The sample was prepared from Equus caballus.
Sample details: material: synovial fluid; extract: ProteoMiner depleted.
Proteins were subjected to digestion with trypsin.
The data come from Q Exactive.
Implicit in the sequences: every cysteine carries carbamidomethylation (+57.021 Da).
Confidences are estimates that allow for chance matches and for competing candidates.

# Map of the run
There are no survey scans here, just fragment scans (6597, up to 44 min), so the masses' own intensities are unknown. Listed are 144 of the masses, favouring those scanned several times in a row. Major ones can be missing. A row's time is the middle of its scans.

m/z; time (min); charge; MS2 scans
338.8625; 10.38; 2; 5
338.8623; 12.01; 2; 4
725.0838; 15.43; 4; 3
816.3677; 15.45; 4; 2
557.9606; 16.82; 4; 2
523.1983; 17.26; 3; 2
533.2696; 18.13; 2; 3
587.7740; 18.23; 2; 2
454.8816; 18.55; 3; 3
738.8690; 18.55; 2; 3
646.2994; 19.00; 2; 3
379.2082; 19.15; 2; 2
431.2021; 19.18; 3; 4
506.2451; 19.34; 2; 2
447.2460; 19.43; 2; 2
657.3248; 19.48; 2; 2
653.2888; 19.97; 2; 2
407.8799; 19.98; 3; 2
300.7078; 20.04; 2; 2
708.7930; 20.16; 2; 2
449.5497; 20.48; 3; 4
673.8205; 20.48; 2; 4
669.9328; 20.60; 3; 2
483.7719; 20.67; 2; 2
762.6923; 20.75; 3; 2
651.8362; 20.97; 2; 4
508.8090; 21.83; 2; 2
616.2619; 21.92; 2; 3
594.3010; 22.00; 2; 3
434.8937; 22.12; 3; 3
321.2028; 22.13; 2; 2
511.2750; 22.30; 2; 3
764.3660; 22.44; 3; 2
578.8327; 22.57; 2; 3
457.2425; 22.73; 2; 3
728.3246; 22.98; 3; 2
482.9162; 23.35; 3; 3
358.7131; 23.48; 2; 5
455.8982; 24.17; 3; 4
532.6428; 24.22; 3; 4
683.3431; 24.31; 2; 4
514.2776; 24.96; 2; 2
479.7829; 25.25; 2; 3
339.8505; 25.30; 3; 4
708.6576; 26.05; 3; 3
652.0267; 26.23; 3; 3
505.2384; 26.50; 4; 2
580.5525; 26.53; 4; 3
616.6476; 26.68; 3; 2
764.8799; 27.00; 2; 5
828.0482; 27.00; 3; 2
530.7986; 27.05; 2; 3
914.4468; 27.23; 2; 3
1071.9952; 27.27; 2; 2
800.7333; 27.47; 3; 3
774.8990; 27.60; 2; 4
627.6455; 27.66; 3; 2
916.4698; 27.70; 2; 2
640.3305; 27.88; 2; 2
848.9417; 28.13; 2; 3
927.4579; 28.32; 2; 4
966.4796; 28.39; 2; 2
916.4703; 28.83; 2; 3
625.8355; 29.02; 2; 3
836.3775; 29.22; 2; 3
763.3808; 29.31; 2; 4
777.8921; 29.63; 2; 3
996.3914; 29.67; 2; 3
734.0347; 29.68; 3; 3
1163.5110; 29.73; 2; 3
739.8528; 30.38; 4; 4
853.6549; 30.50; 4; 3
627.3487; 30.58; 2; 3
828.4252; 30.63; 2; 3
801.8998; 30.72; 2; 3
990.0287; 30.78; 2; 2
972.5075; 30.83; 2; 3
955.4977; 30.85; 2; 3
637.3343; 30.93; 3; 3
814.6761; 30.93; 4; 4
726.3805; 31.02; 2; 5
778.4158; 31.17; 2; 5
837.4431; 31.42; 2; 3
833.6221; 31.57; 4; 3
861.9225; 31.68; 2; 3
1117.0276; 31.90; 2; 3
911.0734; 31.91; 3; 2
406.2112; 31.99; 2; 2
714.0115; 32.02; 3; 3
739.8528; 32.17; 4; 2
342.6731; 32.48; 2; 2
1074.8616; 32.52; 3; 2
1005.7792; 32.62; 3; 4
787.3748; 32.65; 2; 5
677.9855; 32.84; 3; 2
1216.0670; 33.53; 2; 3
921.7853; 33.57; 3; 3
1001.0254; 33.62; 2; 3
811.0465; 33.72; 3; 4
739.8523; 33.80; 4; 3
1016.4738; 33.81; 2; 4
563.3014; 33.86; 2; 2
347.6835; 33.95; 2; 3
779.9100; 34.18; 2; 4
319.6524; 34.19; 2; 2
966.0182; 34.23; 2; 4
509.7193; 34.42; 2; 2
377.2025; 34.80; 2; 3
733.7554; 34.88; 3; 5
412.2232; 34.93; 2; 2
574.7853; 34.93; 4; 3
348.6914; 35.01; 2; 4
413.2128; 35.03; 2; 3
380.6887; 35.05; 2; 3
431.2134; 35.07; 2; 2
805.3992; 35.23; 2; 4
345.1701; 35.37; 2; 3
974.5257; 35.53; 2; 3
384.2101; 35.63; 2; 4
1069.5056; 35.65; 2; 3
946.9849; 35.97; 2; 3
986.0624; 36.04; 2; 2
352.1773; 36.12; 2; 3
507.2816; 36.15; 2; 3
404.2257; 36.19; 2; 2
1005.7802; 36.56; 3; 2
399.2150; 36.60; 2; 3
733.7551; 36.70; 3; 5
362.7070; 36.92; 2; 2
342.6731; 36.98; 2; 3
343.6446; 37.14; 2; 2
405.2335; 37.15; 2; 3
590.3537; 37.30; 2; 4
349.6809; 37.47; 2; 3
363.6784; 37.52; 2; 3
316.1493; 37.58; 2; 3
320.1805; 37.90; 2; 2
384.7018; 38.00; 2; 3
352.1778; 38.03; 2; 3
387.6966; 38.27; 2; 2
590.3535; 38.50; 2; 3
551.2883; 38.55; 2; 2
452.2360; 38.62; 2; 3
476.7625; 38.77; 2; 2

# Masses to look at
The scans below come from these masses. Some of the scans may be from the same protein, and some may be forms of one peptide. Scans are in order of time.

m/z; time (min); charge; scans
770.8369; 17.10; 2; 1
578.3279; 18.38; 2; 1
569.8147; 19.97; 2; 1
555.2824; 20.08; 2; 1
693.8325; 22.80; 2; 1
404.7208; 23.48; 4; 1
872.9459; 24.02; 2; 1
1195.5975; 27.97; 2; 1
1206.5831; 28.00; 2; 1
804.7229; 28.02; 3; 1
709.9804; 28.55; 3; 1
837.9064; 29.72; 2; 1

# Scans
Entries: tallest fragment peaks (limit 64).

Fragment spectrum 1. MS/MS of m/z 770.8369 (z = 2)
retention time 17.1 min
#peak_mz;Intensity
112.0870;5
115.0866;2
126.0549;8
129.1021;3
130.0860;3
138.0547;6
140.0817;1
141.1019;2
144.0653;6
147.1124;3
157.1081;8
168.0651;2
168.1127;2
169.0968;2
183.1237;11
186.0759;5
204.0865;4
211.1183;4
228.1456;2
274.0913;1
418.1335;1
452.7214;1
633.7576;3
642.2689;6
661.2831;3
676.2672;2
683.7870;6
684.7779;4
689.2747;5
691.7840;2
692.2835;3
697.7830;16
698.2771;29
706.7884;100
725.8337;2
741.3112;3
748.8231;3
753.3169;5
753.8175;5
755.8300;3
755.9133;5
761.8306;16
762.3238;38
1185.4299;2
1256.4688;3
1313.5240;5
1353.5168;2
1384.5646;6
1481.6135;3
Fragment matches: {"y1 +K": 147.1124, "y6": 692.2835, "y12": 1313.5240, "y13 +A": 1384.5646, "b2 +RA": 228.1456, "b13²⁺": 697.7830, "y1-H2O": 129.1021, "y1-NH3": 130.0860, "b2-NH3": 211.1183, "b13-NH3²⁺": 689.2747, "precursor-H2O²⁺": 761.8306, "precursor-NH3²⁺": 762.3238, "imm. R-NH3": 112.0870}
Interpretation: RASTSSCVYSSGEK, carrying a sodium ion in place of a proton (+21.982 Da) at an undetermined site
Estimated confidence: 0.40

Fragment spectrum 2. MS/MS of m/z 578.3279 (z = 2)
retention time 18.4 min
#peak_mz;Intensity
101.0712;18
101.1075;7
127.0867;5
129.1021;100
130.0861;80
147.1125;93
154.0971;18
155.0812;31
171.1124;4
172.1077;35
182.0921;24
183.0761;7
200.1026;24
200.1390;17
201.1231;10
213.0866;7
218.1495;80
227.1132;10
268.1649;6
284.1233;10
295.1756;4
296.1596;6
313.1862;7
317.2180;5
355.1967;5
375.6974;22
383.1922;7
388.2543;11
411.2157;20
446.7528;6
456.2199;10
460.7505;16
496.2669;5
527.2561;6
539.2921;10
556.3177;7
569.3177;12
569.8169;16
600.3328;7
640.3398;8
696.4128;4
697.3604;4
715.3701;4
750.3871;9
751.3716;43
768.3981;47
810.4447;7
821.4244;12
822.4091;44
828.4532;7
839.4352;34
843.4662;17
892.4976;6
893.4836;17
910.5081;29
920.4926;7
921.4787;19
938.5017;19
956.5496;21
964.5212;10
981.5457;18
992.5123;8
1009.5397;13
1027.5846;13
Fragment matches: {"y1 +K": 147.1125, "y2 +A": 218.1495, "y3 +V": 317.2180, "y4 +A": 388.2543, "y6 +PD": 600.3328, "y8 +SR": 843.4662, "y9 +I": 956.5496, "y10 +A": 1027.5846, "b2 +QA": 200.1026, "b3 +I": 313.1862, "b5 +SR": 556.3177, "b7 +PD": 768.3981, "b8 +A": 839.4352, "b9 +V": 938.5017, "b10 +A": 1009.5397, "y1-H2O": 129.1021, "y1-NH3": 130.0861, "y2-H2O": 200.1390, "y2-NH3": 201.1231, "b2-H2O": 182.0921, "b2-NH3": 183.0761, "b3-H2O": 295.1756, "b3-NH3": 296.1596, "b4-NH3": 383.1922, "b5-NH3": 539.2921, "b7-H2O": 750.3871, "b7-NH3": 751.3716, "b7-H2O²⁺": 375.6974, "b8-H2O": 821.4244, "b8-NH3": 822.4091, "b8-H2O²⁺": 411.2157, "b9-H2O": 920.4926, "b9-NH3": 921.4787, "b9-H2O²⁺": 460.7505, "b10-NH3": 992.5123, "b10-H2O²⁺": 496.2669, "a1": 101.0712, "a2": 172.1077, "a9": 910.5081, "a10": 981.5457, "precursor-H2O²⁺": 569.3177, "precursor-NH3²⁺": 569.8169, "int(AV)": 171.1124, "int(PD)": 213.0866, "int(PDA)": 284.1233, "int(SRPD)": 456.2199, "imm. K": 101.1075}
Interpretation: QAISRPDAVAK
Estimated confidence: 0.99

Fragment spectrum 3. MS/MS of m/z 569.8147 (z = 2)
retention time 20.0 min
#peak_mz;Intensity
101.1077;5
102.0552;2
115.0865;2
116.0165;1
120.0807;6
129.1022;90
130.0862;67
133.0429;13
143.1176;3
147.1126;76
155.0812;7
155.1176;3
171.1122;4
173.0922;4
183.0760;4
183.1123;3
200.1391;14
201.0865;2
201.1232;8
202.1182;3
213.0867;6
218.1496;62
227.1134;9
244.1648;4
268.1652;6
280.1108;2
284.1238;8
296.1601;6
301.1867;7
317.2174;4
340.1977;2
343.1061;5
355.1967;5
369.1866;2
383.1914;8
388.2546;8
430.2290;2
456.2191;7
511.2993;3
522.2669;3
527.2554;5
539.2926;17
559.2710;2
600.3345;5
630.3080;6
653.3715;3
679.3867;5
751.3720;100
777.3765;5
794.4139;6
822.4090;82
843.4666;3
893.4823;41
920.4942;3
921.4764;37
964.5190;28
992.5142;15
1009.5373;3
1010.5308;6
Relative to scan 2, this peptide measures about 17.03 Da lighter. The peaks in common include scan 2's y1, y2, y3, y4, y6 and y8. Moved by the same mass: scan 2's b2 to 183.0760, b3 to 296.1601, b5 to 539.2926, b7 to 751.3720, b8 to 822.4090.
Fragment matches: {"y1 +K": 147.1126, "y2 +A": 218.1496, "y3 +V": 317.2174, "y4 +A": 388.2546, "y6 +PD": 600.3345, "y8 +SR": 843.4666, "b2 +(pyro)-QA": 183.0760, "b3 +I": 296.1601, "b4 +S": 383.1914, "b5 +R": 539.2926, "b7 +PD": 751.3720, "b8 +A": 822.4090, "b9 +V": 921.4764, "b10 +A": 992.5142, "y1-H2O": 129.1022, "y1-NH3": 130.0862, "y2-H2O": 200.1391, "y2-NH3": 201.1232, "b5-NH3": 522.2669, "a2": 155.0812, "a3": 268.1652, "a4": 355.1967, "a5": 511.2993, "a8": 794.4139, "a9": 893.4823, "a10": 964.5190, "int(AV-CO)": 143.1176, "int(AV)": 171.1122, "int(PD)": 213.0867, "int(PDA)": 284.1238, "int(RPD)": 369.1866, "int(SRPD)": 456.2191, "imm. K": 101.1077}
Interpretation: (pyro)-QAISRPDAVAK
Estimated confidence: 0.99

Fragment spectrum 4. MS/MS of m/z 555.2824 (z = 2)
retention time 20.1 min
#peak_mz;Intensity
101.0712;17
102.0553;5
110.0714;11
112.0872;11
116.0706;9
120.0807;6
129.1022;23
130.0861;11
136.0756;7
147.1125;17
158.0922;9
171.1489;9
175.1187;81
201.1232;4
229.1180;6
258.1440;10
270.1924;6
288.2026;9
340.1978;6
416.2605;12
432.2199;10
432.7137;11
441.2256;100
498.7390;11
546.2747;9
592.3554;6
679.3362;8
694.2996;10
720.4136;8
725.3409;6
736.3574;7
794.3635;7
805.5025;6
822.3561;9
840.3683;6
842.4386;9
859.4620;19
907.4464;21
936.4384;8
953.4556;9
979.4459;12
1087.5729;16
Fragment matches: {"y1 +R": 175.1187, "y2 +L": 288.2026, "y3 +Q": 416.2605, "y7": 859.4620, "y8²⁺ +D(na)": 498.7390, "b6": 694.2996, "b7 +Q": 822.3561, "y1-NH3": 158.0922, "y2-H2O": 270.1924, "y7-NH3": 842.4386, "y8-NH3": 979.4459, "a7": 794.3635, "precursor-H2O²⁺": 546.2747, "imm. Q": 101.0712, "imm. E": 102.0553, "imm. R-NH3": 112.0872}
Interpretation: IDQSVEQLR + a sodium ion in place of a proton (+21.982 Da) (site open)
Estimated confidence: 0.90

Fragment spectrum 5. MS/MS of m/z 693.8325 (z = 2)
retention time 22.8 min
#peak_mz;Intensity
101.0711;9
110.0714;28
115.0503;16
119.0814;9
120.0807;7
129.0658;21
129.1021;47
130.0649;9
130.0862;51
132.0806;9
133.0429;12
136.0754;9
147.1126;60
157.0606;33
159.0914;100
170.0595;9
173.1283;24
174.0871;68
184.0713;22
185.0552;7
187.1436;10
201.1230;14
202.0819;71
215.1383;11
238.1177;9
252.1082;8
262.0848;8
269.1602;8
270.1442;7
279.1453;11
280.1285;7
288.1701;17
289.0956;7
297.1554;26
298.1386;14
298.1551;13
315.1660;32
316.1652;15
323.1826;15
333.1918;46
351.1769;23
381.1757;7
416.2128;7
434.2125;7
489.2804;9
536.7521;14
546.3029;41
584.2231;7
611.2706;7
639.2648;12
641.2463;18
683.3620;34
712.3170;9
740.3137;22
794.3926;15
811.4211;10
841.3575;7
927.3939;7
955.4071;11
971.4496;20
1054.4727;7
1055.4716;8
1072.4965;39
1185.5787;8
Fragment matches: {"y1 +K": 147.1126, "y2 +W": 333.1918, "y4 +GV": 489.2804, "y5 +G": 546.3029, "y6 +H": 683.3620, "y7 +Q": 811.4211, "y8 +C": 971.4496, "y9 +T": 1072.4965, "y9²⁺": 536.7521, "y10 +L": 1185.5787, "b2 +NS": 202.0819, "b3 +L": 315.1660, "b4 +T": 416.2128, "b7 +CQH": 841.3575, "b9 +GG": 955.4071, "b10 +V": 1054.4727, "y1-H2O": 129.1021, "y1-NH3": 130.0862, "y2-NH3": 316.1652, "y7-NH3": 794.3926, "y9-NH3": 1055.4716, "b2-H2O": 184.0713, "b2-NH3": 185.0552, "b3-H2O": 297.1554, "b3-NH3": 298.1386, "a2": 174.0871, "int(GG)": 115.0503, "int(SL-CO)": 173.1283, "int(LT-CO)": 187.1436, "int(SL)": 201.1230, "int(LT)": 215.1383, "int(HGG)": 252.1082, "int(TC)": 262.0848, "int(CQ)": 289.0956, "int(HGGV)": 351.1769, "imm. Q": 101.0711, "imm. H": 110.0714, "imm. C(cam)": 133.0429, "imm. W": 159.0914}
Interpretation: NSLTCQHGGVWK
Estimated confidence: 0.99

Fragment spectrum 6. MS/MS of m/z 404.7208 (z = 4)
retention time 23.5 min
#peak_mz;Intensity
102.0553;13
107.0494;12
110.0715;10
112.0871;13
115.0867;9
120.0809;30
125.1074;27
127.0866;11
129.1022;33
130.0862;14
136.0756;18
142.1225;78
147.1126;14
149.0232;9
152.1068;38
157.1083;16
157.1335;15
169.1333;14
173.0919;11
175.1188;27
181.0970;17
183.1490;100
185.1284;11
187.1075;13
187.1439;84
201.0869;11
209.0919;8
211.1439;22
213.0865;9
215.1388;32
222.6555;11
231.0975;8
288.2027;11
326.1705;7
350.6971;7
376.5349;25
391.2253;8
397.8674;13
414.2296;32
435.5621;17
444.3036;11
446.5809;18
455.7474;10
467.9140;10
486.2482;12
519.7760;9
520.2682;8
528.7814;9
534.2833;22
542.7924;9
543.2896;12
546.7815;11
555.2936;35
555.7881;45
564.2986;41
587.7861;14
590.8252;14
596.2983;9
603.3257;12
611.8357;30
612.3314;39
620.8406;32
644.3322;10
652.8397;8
Fragment matches: {"y1 +R": 175.1188, "y2 +L": 288.2027, "y3 +R": 444.3036, "y3²⁺": 222.6555, "y9²⁺": 596.2983, "y9³⁺": 397.8674, "y10²⁺ +L": 652.8397, "y10³⁺": 435.5621, "y11³⁺ +P": 467.9140, "b2 +LT": 215.1388, "y1-H2O": 157.1083, "y9-CH4SO²⁺": 564.2986, "y9-NH3²⁺": 587.7861, "y10-CH4SO²⁺": 620.8406, "y10-NH3²⁺": 644.3322, "b9-H2O²⁺": 520.2682, "a2": 187.1439, "imm. E": 102.0553, "imm. R-NH3": 112.0871}
Interpretation: LTPLAEEM(ox)RDRLR
Estimated confidence: 0.99

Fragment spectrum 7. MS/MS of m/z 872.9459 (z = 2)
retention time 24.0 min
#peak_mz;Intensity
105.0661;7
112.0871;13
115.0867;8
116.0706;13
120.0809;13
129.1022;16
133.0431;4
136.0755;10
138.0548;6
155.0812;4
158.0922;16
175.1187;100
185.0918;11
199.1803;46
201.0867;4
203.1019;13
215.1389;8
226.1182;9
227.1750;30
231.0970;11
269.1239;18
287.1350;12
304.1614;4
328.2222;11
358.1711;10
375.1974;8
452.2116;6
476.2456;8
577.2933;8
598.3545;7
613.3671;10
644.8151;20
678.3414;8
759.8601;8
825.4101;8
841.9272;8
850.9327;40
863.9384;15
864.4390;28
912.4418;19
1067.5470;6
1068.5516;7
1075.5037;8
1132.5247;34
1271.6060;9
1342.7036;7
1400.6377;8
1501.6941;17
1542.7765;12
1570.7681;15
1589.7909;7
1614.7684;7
Fragment matches: {"y1 +R": 175.1187, "y2 +E": 304.1614, "y3 +A": 375.1974, "y4 +T": 476.2456, "y5 +T": 577.2933, "y6 +T": 678.3414, "y7 +F": 825.4101, "y8 +S": 912.4418, "y9 +Y": 1075.5037, "y10 +G": 1132.5247, "y11²⁺ +R": 644.8151, "y13²⁺ +TE": 759.8601, "b2 +IL": 227.1750, "b3 +T": 328.2222, "b5 +ER": 613.3671, "b9": 1067.5470, "b14": 1570.7681, "y1-NH3": 158.0922, "y2-NH3": 287.1350, "y3-NH3": 358.1711, "y11-NH3": 1271.6060, "y12-NH3": 1400.6377, "y13-NH3": 1501.6941, "y14-NH3": 1614.7684, "a2": 199.1803, "a14": 1542.7765, "precursor-H2O²⁺": 863.9384, "precursor-NH3²⁺": 864.4390, "int(TT-H2O)": 185.0918, "int(AE)": 201.0867, "int(TT)": 203.1019, "int(LT)": 215.1389, "int(TE)": 231.0970, "imm. R-NH3": 112.0871, "imm. F": 120.0809, "imm. Y": 136.0755, "b9 M+1": 1068.5516}
Interpretation: ILTERGYSFTTTAER
Estimated confidence: 0.99

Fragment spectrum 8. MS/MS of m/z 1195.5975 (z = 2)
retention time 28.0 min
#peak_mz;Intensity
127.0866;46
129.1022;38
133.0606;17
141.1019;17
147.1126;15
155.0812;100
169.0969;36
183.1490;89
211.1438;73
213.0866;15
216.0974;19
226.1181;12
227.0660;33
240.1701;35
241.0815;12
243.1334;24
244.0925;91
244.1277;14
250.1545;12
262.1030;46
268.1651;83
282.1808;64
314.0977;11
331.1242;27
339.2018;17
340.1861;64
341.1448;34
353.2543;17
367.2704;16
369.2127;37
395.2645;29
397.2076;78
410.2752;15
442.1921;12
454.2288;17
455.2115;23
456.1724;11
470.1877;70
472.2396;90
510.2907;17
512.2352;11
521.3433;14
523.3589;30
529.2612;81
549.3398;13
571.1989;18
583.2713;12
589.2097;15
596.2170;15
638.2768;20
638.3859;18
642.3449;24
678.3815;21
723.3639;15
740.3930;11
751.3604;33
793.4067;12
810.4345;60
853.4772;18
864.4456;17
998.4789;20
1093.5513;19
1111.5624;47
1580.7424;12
Fragment matches: {"y1 +N": 133.0606, "y2 +E": 262.1030, "y4 +PL": 472.2396, "y5 +G": 529.2612, "y6 +L": 642.3449, "y8 +PA": 810.4345, "b5": 589.2097, "b9": 998.4789, "b10 +L": 1111.5624, "b14": 1580.7424, "y2-H2O": 244.0925, "y4-H2O": 454.2288, "y4-NH3": 455.2115, "y5-NH3": 512.2352, "y8-NH3": 793.4067, "b2-H2O": 241.0815, "b4-H2O": 456.1724, "b5-H2O": 571.1989, "b10-H2O": 1093.5513, "int(LGP)": 268.1651, "int(PLA)": 282.1808, "int(SQD)": 331.1242, "int(PALG)": 339.2018, "int(PLE)": 340.1861, "int(PDQ)": 341.1448, "int(PLAL)": 395.2645, "int(ALPD)": 397.2076, "int(KPLA)": 410.2752, "int(PDQE)": 470.1877, "int(PALGPL)": 549.3398, "int(PDQEPA)": 638.2768}
Interpretation: EESQDKPLALPDQEPALGPLEN
Estimated confidence: 0.90

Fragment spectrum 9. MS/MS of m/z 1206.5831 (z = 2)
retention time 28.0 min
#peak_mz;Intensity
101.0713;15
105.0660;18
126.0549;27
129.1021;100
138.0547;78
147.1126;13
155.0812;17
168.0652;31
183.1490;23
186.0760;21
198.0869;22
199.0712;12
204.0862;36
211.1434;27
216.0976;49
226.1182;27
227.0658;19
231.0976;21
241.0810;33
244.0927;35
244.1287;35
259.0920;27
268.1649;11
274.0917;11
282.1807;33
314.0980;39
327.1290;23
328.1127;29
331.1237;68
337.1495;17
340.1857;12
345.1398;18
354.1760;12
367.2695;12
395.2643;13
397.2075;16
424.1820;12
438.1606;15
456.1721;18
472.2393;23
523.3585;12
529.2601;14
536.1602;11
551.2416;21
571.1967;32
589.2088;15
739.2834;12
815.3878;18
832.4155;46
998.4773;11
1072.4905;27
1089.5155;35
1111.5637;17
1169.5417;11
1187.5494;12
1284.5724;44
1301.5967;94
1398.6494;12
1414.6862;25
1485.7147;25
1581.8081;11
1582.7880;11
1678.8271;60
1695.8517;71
Fragment matches: {"y5": 551.2416, "y8 +PAL": 832.4155, "y10 +QE": 1089.5155, "y12 +PD": 1301.5967, "y13 +L": 1414.6862, "y14 +A": 1485.7147, "y16 +PL": 1695.8517, "b2 +EE": 259.0920, "b5 +SQD": 589.2088, "b9": 998.4773, "b10 +L": 1111.5637, "y8-NH3": 815.3878, "y10-NH3": 1072.4905, "y12-NH3": 1284.5724, "y16-NH3": 1678.8271, "b2-H2O": 241.0810, "b3-H2O": 328.1127, "b4-H2O": 456.1721, "b5-H2O": 571.1967, "a2": 231.0976, "int(LGP)": 268.1649, "int(PLA)": 282.1807, "int(ESQ-H2O)": 327.1290, "int(SQD)": 331.1237, "int(ESQ)": 345.1398, "int(PLAL)": 395.2643, "int(ALPD)": 397.2075, "imm. Q": 101.0713}
Interpretation: EESQDKPLALPDQEPALGPLEN, carrying a sodium ion in place of a proton (+21.982 Da) at an undetermined site
Estimated confidence: 0.40

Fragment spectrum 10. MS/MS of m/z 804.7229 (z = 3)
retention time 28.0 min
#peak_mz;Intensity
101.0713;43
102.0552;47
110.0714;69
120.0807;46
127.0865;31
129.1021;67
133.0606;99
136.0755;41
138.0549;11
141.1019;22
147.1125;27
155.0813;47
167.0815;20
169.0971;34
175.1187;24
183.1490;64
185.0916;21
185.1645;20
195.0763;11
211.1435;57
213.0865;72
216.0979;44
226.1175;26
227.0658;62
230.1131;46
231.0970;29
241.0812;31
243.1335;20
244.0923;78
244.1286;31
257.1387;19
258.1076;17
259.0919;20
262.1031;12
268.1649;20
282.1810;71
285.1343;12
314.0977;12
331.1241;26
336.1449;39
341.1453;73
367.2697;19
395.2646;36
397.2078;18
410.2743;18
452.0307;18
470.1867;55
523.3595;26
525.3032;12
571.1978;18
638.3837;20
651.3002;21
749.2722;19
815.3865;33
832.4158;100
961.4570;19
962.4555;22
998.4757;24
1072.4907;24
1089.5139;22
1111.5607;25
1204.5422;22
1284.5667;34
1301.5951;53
Fragment matches: {"y1 +N": 133.0606, "y8": 832.4158, "y9 +E": 961.4570, "y10 +Q": 1089.5139, "y11 +D": 1204.5422, "y12 +P": 1301.5951, "b2 +EE": 259.0919, "b9": 998.4757, "b10 +L": 1111.5607, "y8-NH3": 815.3865, "y10-NH3": 1072.4907, "y12-NH3": 1284.5667, "b2-H2O": 241.0812, "b5-H2O": 571.1978, "a1": 102.0552, "a2": 231.0970, "int(LGP)": 268.1649, "int(PLA)": 282.1810, "int(SQD)": 331.1241, "int(PDQ)": 341.1453, "int(PLAL)": 395.2646, "int(ALPD)": 397.2078, "int(KPLA)": 410.2743, "int(PDQE)": 470.1867, "imm. Q": 101.0713, "y9 M+1": 962.4555}
Interpretation: EESQDKPLALPDQEPALGPLEN and a sodium ion in place of a proton (+21.982 Da), position not fixed by the fragments
Estimated confidence: 0.40

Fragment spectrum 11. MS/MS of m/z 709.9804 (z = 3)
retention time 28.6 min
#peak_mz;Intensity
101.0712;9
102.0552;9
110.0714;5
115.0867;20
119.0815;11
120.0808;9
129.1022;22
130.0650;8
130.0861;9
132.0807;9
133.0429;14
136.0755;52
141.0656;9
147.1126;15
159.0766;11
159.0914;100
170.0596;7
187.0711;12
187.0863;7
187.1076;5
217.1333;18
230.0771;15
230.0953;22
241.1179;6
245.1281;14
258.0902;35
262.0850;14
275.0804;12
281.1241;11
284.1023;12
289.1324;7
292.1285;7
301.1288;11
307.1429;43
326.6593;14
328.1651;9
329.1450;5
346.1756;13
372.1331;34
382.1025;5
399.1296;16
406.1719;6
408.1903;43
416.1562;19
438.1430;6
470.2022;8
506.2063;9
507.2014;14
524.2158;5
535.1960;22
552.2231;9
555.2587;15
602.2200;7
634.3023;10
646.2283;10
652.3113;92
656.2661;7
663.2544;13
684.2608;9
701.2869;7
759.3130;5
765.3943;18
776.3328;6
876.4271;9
Fragment matches: {"y1 +K": 147.1126, "y2 +C": 307.1429, "y3 +T": 408.1903, "y4 +F": 555.2587, "y5 +P": 652.3113, "y5²⁺": 326.6593, "y6 +L": 765.3943, "b2 +GE": 187.0711, "b5 +WND": 602.2200, "b6 +V": 701.2869, "y1-H2O": 129.1022, "y1-NH3": 130.0861, "y2-H2O": 289.1324, "y5-H2O": 634.3023, "y7-NH3": 876.4271, "b6-NH3": 684.2608, "a2": 159.0766, "int(PF-CO)": 217.1333, "int(ND)": 230.0771, "int(PC-CO)": 230.0953, "int(PF)": 245.1281, "int(PC)": 258.0902, "int(TC)": 262.0850, "int(CN)": 275.0804, "int(YQ)": 292.1285, "int(WN)": 301.1288, "int(PFT-H2O)": 328.1651, "int(NDV)": 329.1450, "int(PFT)": 346.1756, "int(PCN)": 372.1331, "int(NYQ)": 406.1719, "int(WND)": 416.1562, "int(CNY)": 438.1430, "int(PFTC)": 506.2063, "int(PCNY)": 535.1960, "int(PCNYQ)": 663.2544, "int(PCNYQL)": 776.3328, "imm. Q": 101.0712, "imm. E": 102.0552, "imm. F": 120.0808, "imm. C(cam)": 133.0429, "imm. Y": 136.0755, "imm. W": 159.0914}
Interpretation: GEWNDVPCNYQLPFTCK
Estimated confidence: 0.99

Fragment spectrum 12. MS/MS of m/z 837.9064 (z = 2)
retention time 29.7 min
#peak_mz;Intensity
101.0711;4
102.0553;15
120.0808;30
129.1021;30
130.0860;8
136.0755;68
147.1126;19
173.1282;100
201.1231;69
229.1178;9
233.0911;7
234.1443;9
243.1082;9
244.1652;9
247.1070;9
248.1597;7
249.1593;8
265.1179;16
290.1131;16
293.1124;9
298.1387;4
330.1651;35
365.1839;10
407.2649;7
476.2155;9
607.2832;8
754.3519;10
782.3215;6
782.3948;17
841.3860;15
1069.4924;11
Fragment matches: {"y1 +K": 147.1126, "y2 +S": 234.1443, "y3 +M": 365.1839, "y5 +NQ": 607.2832, "y6 +F": 754.3519, "y7 +S": 841.3860, "y9 +DL": 1069.4924, "b2 +SL": 201.1231, "b3 +E": 330.1651, "y1-H2O": 129.1021, "y1-NH3": 130.0860, "y4-NH3": 476.2155, "a2": 173.1282, "int(LD)": 229.1178, "int(NQ)": 243.1082, "int(EY-CO)": 265.1179, "int(EY)": 293.1124, "imm. Q": 101.0711, "imm. E": 102.0553, "imm. F": 120.0808, "imm. Y": 136.0755}
Interpretation: SLEYLDLSFNQMSK
Estimated confidence: 0.99

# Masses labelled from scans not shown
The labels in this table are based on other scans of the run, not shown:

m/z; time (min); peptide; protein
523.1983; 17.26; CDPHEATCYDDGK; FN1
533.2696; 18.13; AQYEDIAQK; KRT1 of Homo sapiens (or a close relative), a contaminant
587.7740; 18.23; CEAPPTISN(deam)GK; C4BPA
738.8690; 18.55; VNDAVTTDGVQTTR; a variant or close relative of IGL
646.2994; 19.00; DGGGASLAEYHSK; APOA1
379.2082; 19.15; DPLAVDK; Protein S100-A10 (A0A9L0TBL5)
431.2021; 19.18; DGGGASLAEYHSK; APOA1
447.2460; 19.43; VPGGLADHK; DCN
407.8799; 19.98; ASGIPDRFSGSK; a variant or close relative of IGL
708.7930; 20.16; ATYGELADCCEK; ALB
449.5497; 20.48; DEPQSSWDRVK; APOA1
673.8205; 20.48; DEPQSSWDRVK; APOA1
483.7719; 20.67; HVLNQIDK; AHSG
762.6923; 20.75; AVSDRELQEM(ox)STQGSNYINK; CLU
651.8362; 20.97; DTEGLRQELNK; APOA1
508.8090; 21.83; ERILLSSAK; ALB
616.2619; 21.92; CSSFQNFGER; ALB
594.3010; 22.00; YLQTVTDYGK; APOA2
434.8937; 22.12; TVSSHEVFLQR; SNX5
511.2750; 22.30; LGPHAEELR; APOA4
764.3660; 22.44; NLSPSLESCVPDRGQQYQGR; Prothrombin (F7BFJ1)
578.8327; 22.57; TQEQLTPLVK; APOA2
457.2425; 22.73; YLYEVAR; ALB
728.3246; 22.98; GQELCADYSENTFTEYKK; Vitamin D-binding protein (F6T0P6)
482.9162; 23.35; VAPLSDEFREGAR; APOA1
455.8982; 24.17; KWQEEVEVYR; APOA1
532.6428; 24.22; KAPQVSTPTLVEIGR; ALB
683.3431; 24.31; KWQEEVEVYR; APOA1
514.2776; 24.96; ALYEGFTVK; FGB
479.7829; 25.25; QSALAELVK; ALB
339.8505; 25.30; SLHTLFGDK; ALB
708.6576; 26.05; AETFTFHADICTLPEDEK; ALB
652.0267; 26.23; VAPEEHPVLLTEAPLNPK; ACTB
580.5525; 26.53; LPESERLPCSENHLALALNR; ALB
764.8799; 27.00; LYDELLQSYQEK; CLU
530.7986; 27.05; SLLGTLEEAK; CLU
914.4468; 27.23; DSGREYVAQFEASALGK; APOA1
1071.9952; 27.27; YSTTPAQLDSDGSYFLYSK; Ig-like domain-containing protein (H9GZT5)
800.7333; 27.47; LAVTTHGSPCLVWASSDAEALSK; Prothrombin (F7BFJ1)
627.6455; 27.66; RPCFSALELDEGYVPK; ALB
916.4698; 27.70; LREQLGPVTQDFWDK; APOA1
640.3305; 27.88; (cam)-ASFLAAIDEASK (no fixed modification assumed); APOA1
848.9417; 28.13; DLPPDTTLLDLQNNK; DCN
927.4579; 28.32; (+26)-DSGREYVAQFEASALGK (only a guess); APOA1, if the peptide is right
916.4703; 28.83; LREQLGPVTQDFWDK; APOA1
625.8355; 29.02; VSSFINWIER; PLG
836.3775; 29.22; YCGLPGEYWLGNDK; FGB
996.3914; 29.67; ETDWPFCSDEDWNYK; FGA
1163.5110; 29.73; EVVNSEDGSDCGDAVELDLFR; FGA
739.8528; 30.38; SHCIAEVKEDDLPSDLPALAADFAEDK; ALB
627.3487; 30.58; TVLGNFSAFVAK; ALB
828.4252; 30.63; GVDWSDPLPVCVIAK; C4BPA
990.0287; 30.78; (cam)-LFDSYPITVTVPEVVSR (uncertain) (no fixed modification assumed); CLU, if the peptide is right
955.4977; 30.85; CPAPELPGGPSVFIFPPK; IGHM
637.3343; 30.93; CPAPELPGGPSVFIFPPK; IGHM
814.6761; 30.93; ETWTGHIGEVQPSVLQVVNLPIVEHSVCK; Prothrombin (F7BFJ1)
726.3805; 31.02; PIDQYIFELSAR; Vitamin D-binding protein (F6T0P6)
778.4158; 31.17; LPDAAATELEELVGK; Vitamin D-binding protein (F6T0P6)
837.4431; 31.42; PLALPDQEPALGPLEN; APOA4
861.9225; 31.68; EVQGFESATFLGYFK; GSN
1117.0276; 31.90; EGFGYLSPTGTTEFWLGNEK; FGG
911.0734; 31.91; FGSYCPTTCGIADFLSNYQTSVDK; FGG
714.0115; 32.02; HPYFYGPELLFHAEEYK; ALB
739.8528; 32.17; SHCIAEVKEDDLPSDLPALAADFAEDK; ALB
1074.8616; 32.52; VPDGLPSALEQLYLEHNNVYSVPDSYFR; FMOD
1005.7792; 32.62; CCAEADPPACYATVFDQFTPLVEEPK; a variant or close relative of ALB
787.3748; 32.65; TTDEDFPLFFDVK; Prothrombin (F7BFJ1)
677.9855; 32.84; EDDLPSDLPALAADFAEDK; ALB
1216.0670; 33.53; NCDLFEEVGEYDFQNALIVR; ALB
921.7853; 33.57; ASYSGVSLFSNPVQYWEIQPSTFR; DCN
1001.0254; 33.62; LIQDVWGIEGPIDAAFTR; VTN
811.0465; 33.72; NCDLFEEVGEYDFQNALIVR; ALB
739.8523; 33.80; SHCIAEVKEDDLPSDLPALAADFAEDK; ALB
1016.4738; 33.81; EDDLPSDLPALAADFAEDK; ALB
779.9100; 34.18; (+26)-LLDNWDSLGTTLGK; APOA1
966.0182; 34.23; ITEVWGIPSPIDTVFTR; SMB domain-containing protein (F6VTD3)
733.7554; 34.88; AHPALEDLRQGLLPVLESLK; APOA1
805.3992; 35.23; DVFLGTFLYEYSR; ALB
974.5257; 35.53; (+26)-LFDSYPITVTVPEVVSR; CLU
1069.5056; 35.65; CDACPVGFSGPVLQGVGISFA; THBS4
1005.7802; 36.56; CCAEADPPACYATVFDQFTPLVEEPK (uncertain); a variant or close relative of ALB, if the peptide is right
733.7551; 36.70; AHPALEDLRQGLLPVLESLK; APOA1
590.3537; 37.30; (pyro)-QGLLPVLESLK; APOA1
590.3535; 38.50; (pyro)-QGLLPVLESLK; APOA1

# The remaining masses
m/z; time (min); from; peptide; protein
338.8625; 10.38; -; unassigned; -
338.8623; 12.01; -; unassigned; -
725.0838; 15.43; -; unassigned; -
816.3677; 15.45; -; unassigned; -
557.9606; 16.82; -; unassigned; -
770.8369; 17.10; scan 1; RASTSSCVYSSGEK, carrying a sodium ion in place of a proton (+21.982 Da) at an undetermined site (only a guess); C4BPA, if the peptide is right
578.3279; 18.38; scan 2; QAISRPDAVAK; IGHM
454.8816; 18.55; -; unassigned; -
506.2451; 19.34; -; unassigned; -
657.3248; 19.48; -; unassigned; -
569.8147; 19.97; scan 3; (pyro)-QAISRPDAVAK; IGHM
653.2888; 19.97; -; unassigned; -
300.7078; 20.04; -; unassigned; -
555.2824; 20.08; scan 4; IDQSVEQLR + a sodium ion in place of a proton (+21.982 Da) (site open); APOA4
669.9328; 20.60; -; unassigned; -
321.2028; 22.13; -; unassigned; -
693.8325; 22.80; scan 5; NSLTCQHGGVWK; C4BPA
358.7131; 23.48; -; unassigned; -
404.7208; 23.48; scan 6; LTPLAEEM(ox)RDRLR; APOA1
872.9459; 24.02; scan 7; ILTERGYSFTTTAER; ACTB
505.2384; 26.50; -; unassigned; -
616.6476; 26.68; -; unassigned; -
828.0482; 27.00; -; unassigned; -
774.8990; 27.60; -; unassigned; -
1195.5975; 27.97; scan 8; EESQDKPLALPDQEPALGPLEN; APOA4
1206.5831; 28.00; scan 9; EESQDKPLALPDQEPALGPLEN plus a sodium ion in place of a proton (+21.982 Da), site not determined (only a guess); APOA4, if the peptide is right
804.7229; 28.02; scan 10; EESQDKPLALPDQEPALGPLEN + a sodium ion in place of a proton (+21.982 Da) (site open) (only a guess); APOA4, if the peptide is right
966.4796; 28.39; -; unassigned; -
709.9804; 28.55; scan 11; GEWNDVPCNYQLPFTCK; ACAN
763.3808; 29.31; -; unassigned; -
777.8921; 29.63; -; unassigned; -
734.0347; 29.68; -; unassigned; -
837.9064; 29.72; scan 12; SLEYLDLSFNQMSK; LUM
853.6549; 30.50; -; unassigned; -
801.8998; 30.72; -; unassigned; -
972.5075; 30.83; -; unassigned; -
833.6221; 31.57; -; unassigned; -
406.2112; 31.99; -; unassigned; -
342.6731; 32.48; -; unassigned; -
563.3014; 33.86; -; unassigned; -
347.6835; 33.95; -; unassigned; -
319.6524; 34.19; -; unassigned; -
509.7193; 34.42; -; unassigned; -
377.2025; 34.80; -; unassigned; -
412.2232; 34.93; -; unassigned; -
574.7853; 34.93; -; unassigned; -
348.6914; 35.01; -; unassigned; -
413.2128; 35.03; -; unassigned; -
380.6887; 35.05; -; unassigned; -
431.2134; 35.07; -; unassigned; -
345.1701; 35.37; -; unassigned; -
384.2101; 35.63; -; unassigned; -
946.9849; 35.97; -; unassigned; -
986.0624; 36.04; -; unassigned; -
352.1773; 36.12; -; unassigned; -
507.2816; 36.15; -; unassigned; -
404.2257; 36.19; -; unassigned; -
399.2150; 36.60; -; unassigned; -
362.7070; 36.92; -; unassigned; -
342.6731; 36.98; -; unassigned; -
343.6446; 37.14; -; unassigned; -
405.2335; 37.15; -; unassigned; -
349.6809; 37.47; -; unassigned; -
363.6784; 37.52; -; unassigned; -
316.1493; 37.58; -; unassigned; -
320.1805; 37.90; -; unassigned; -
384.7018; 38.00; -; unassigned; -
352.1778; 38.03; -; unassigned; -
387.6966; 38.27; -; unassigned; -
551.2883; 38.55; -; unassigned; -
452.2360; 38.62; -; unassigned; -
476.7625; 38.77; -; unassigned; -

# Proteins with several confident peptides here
- Scans 4 and 8: 2 peptides of Apolipoprotein A-IV (APOA4, A0A5F5PEE6). These scans cover residues 212-220 and 360-381 of its 381 residues. Scans 9 and 10 may belong here too.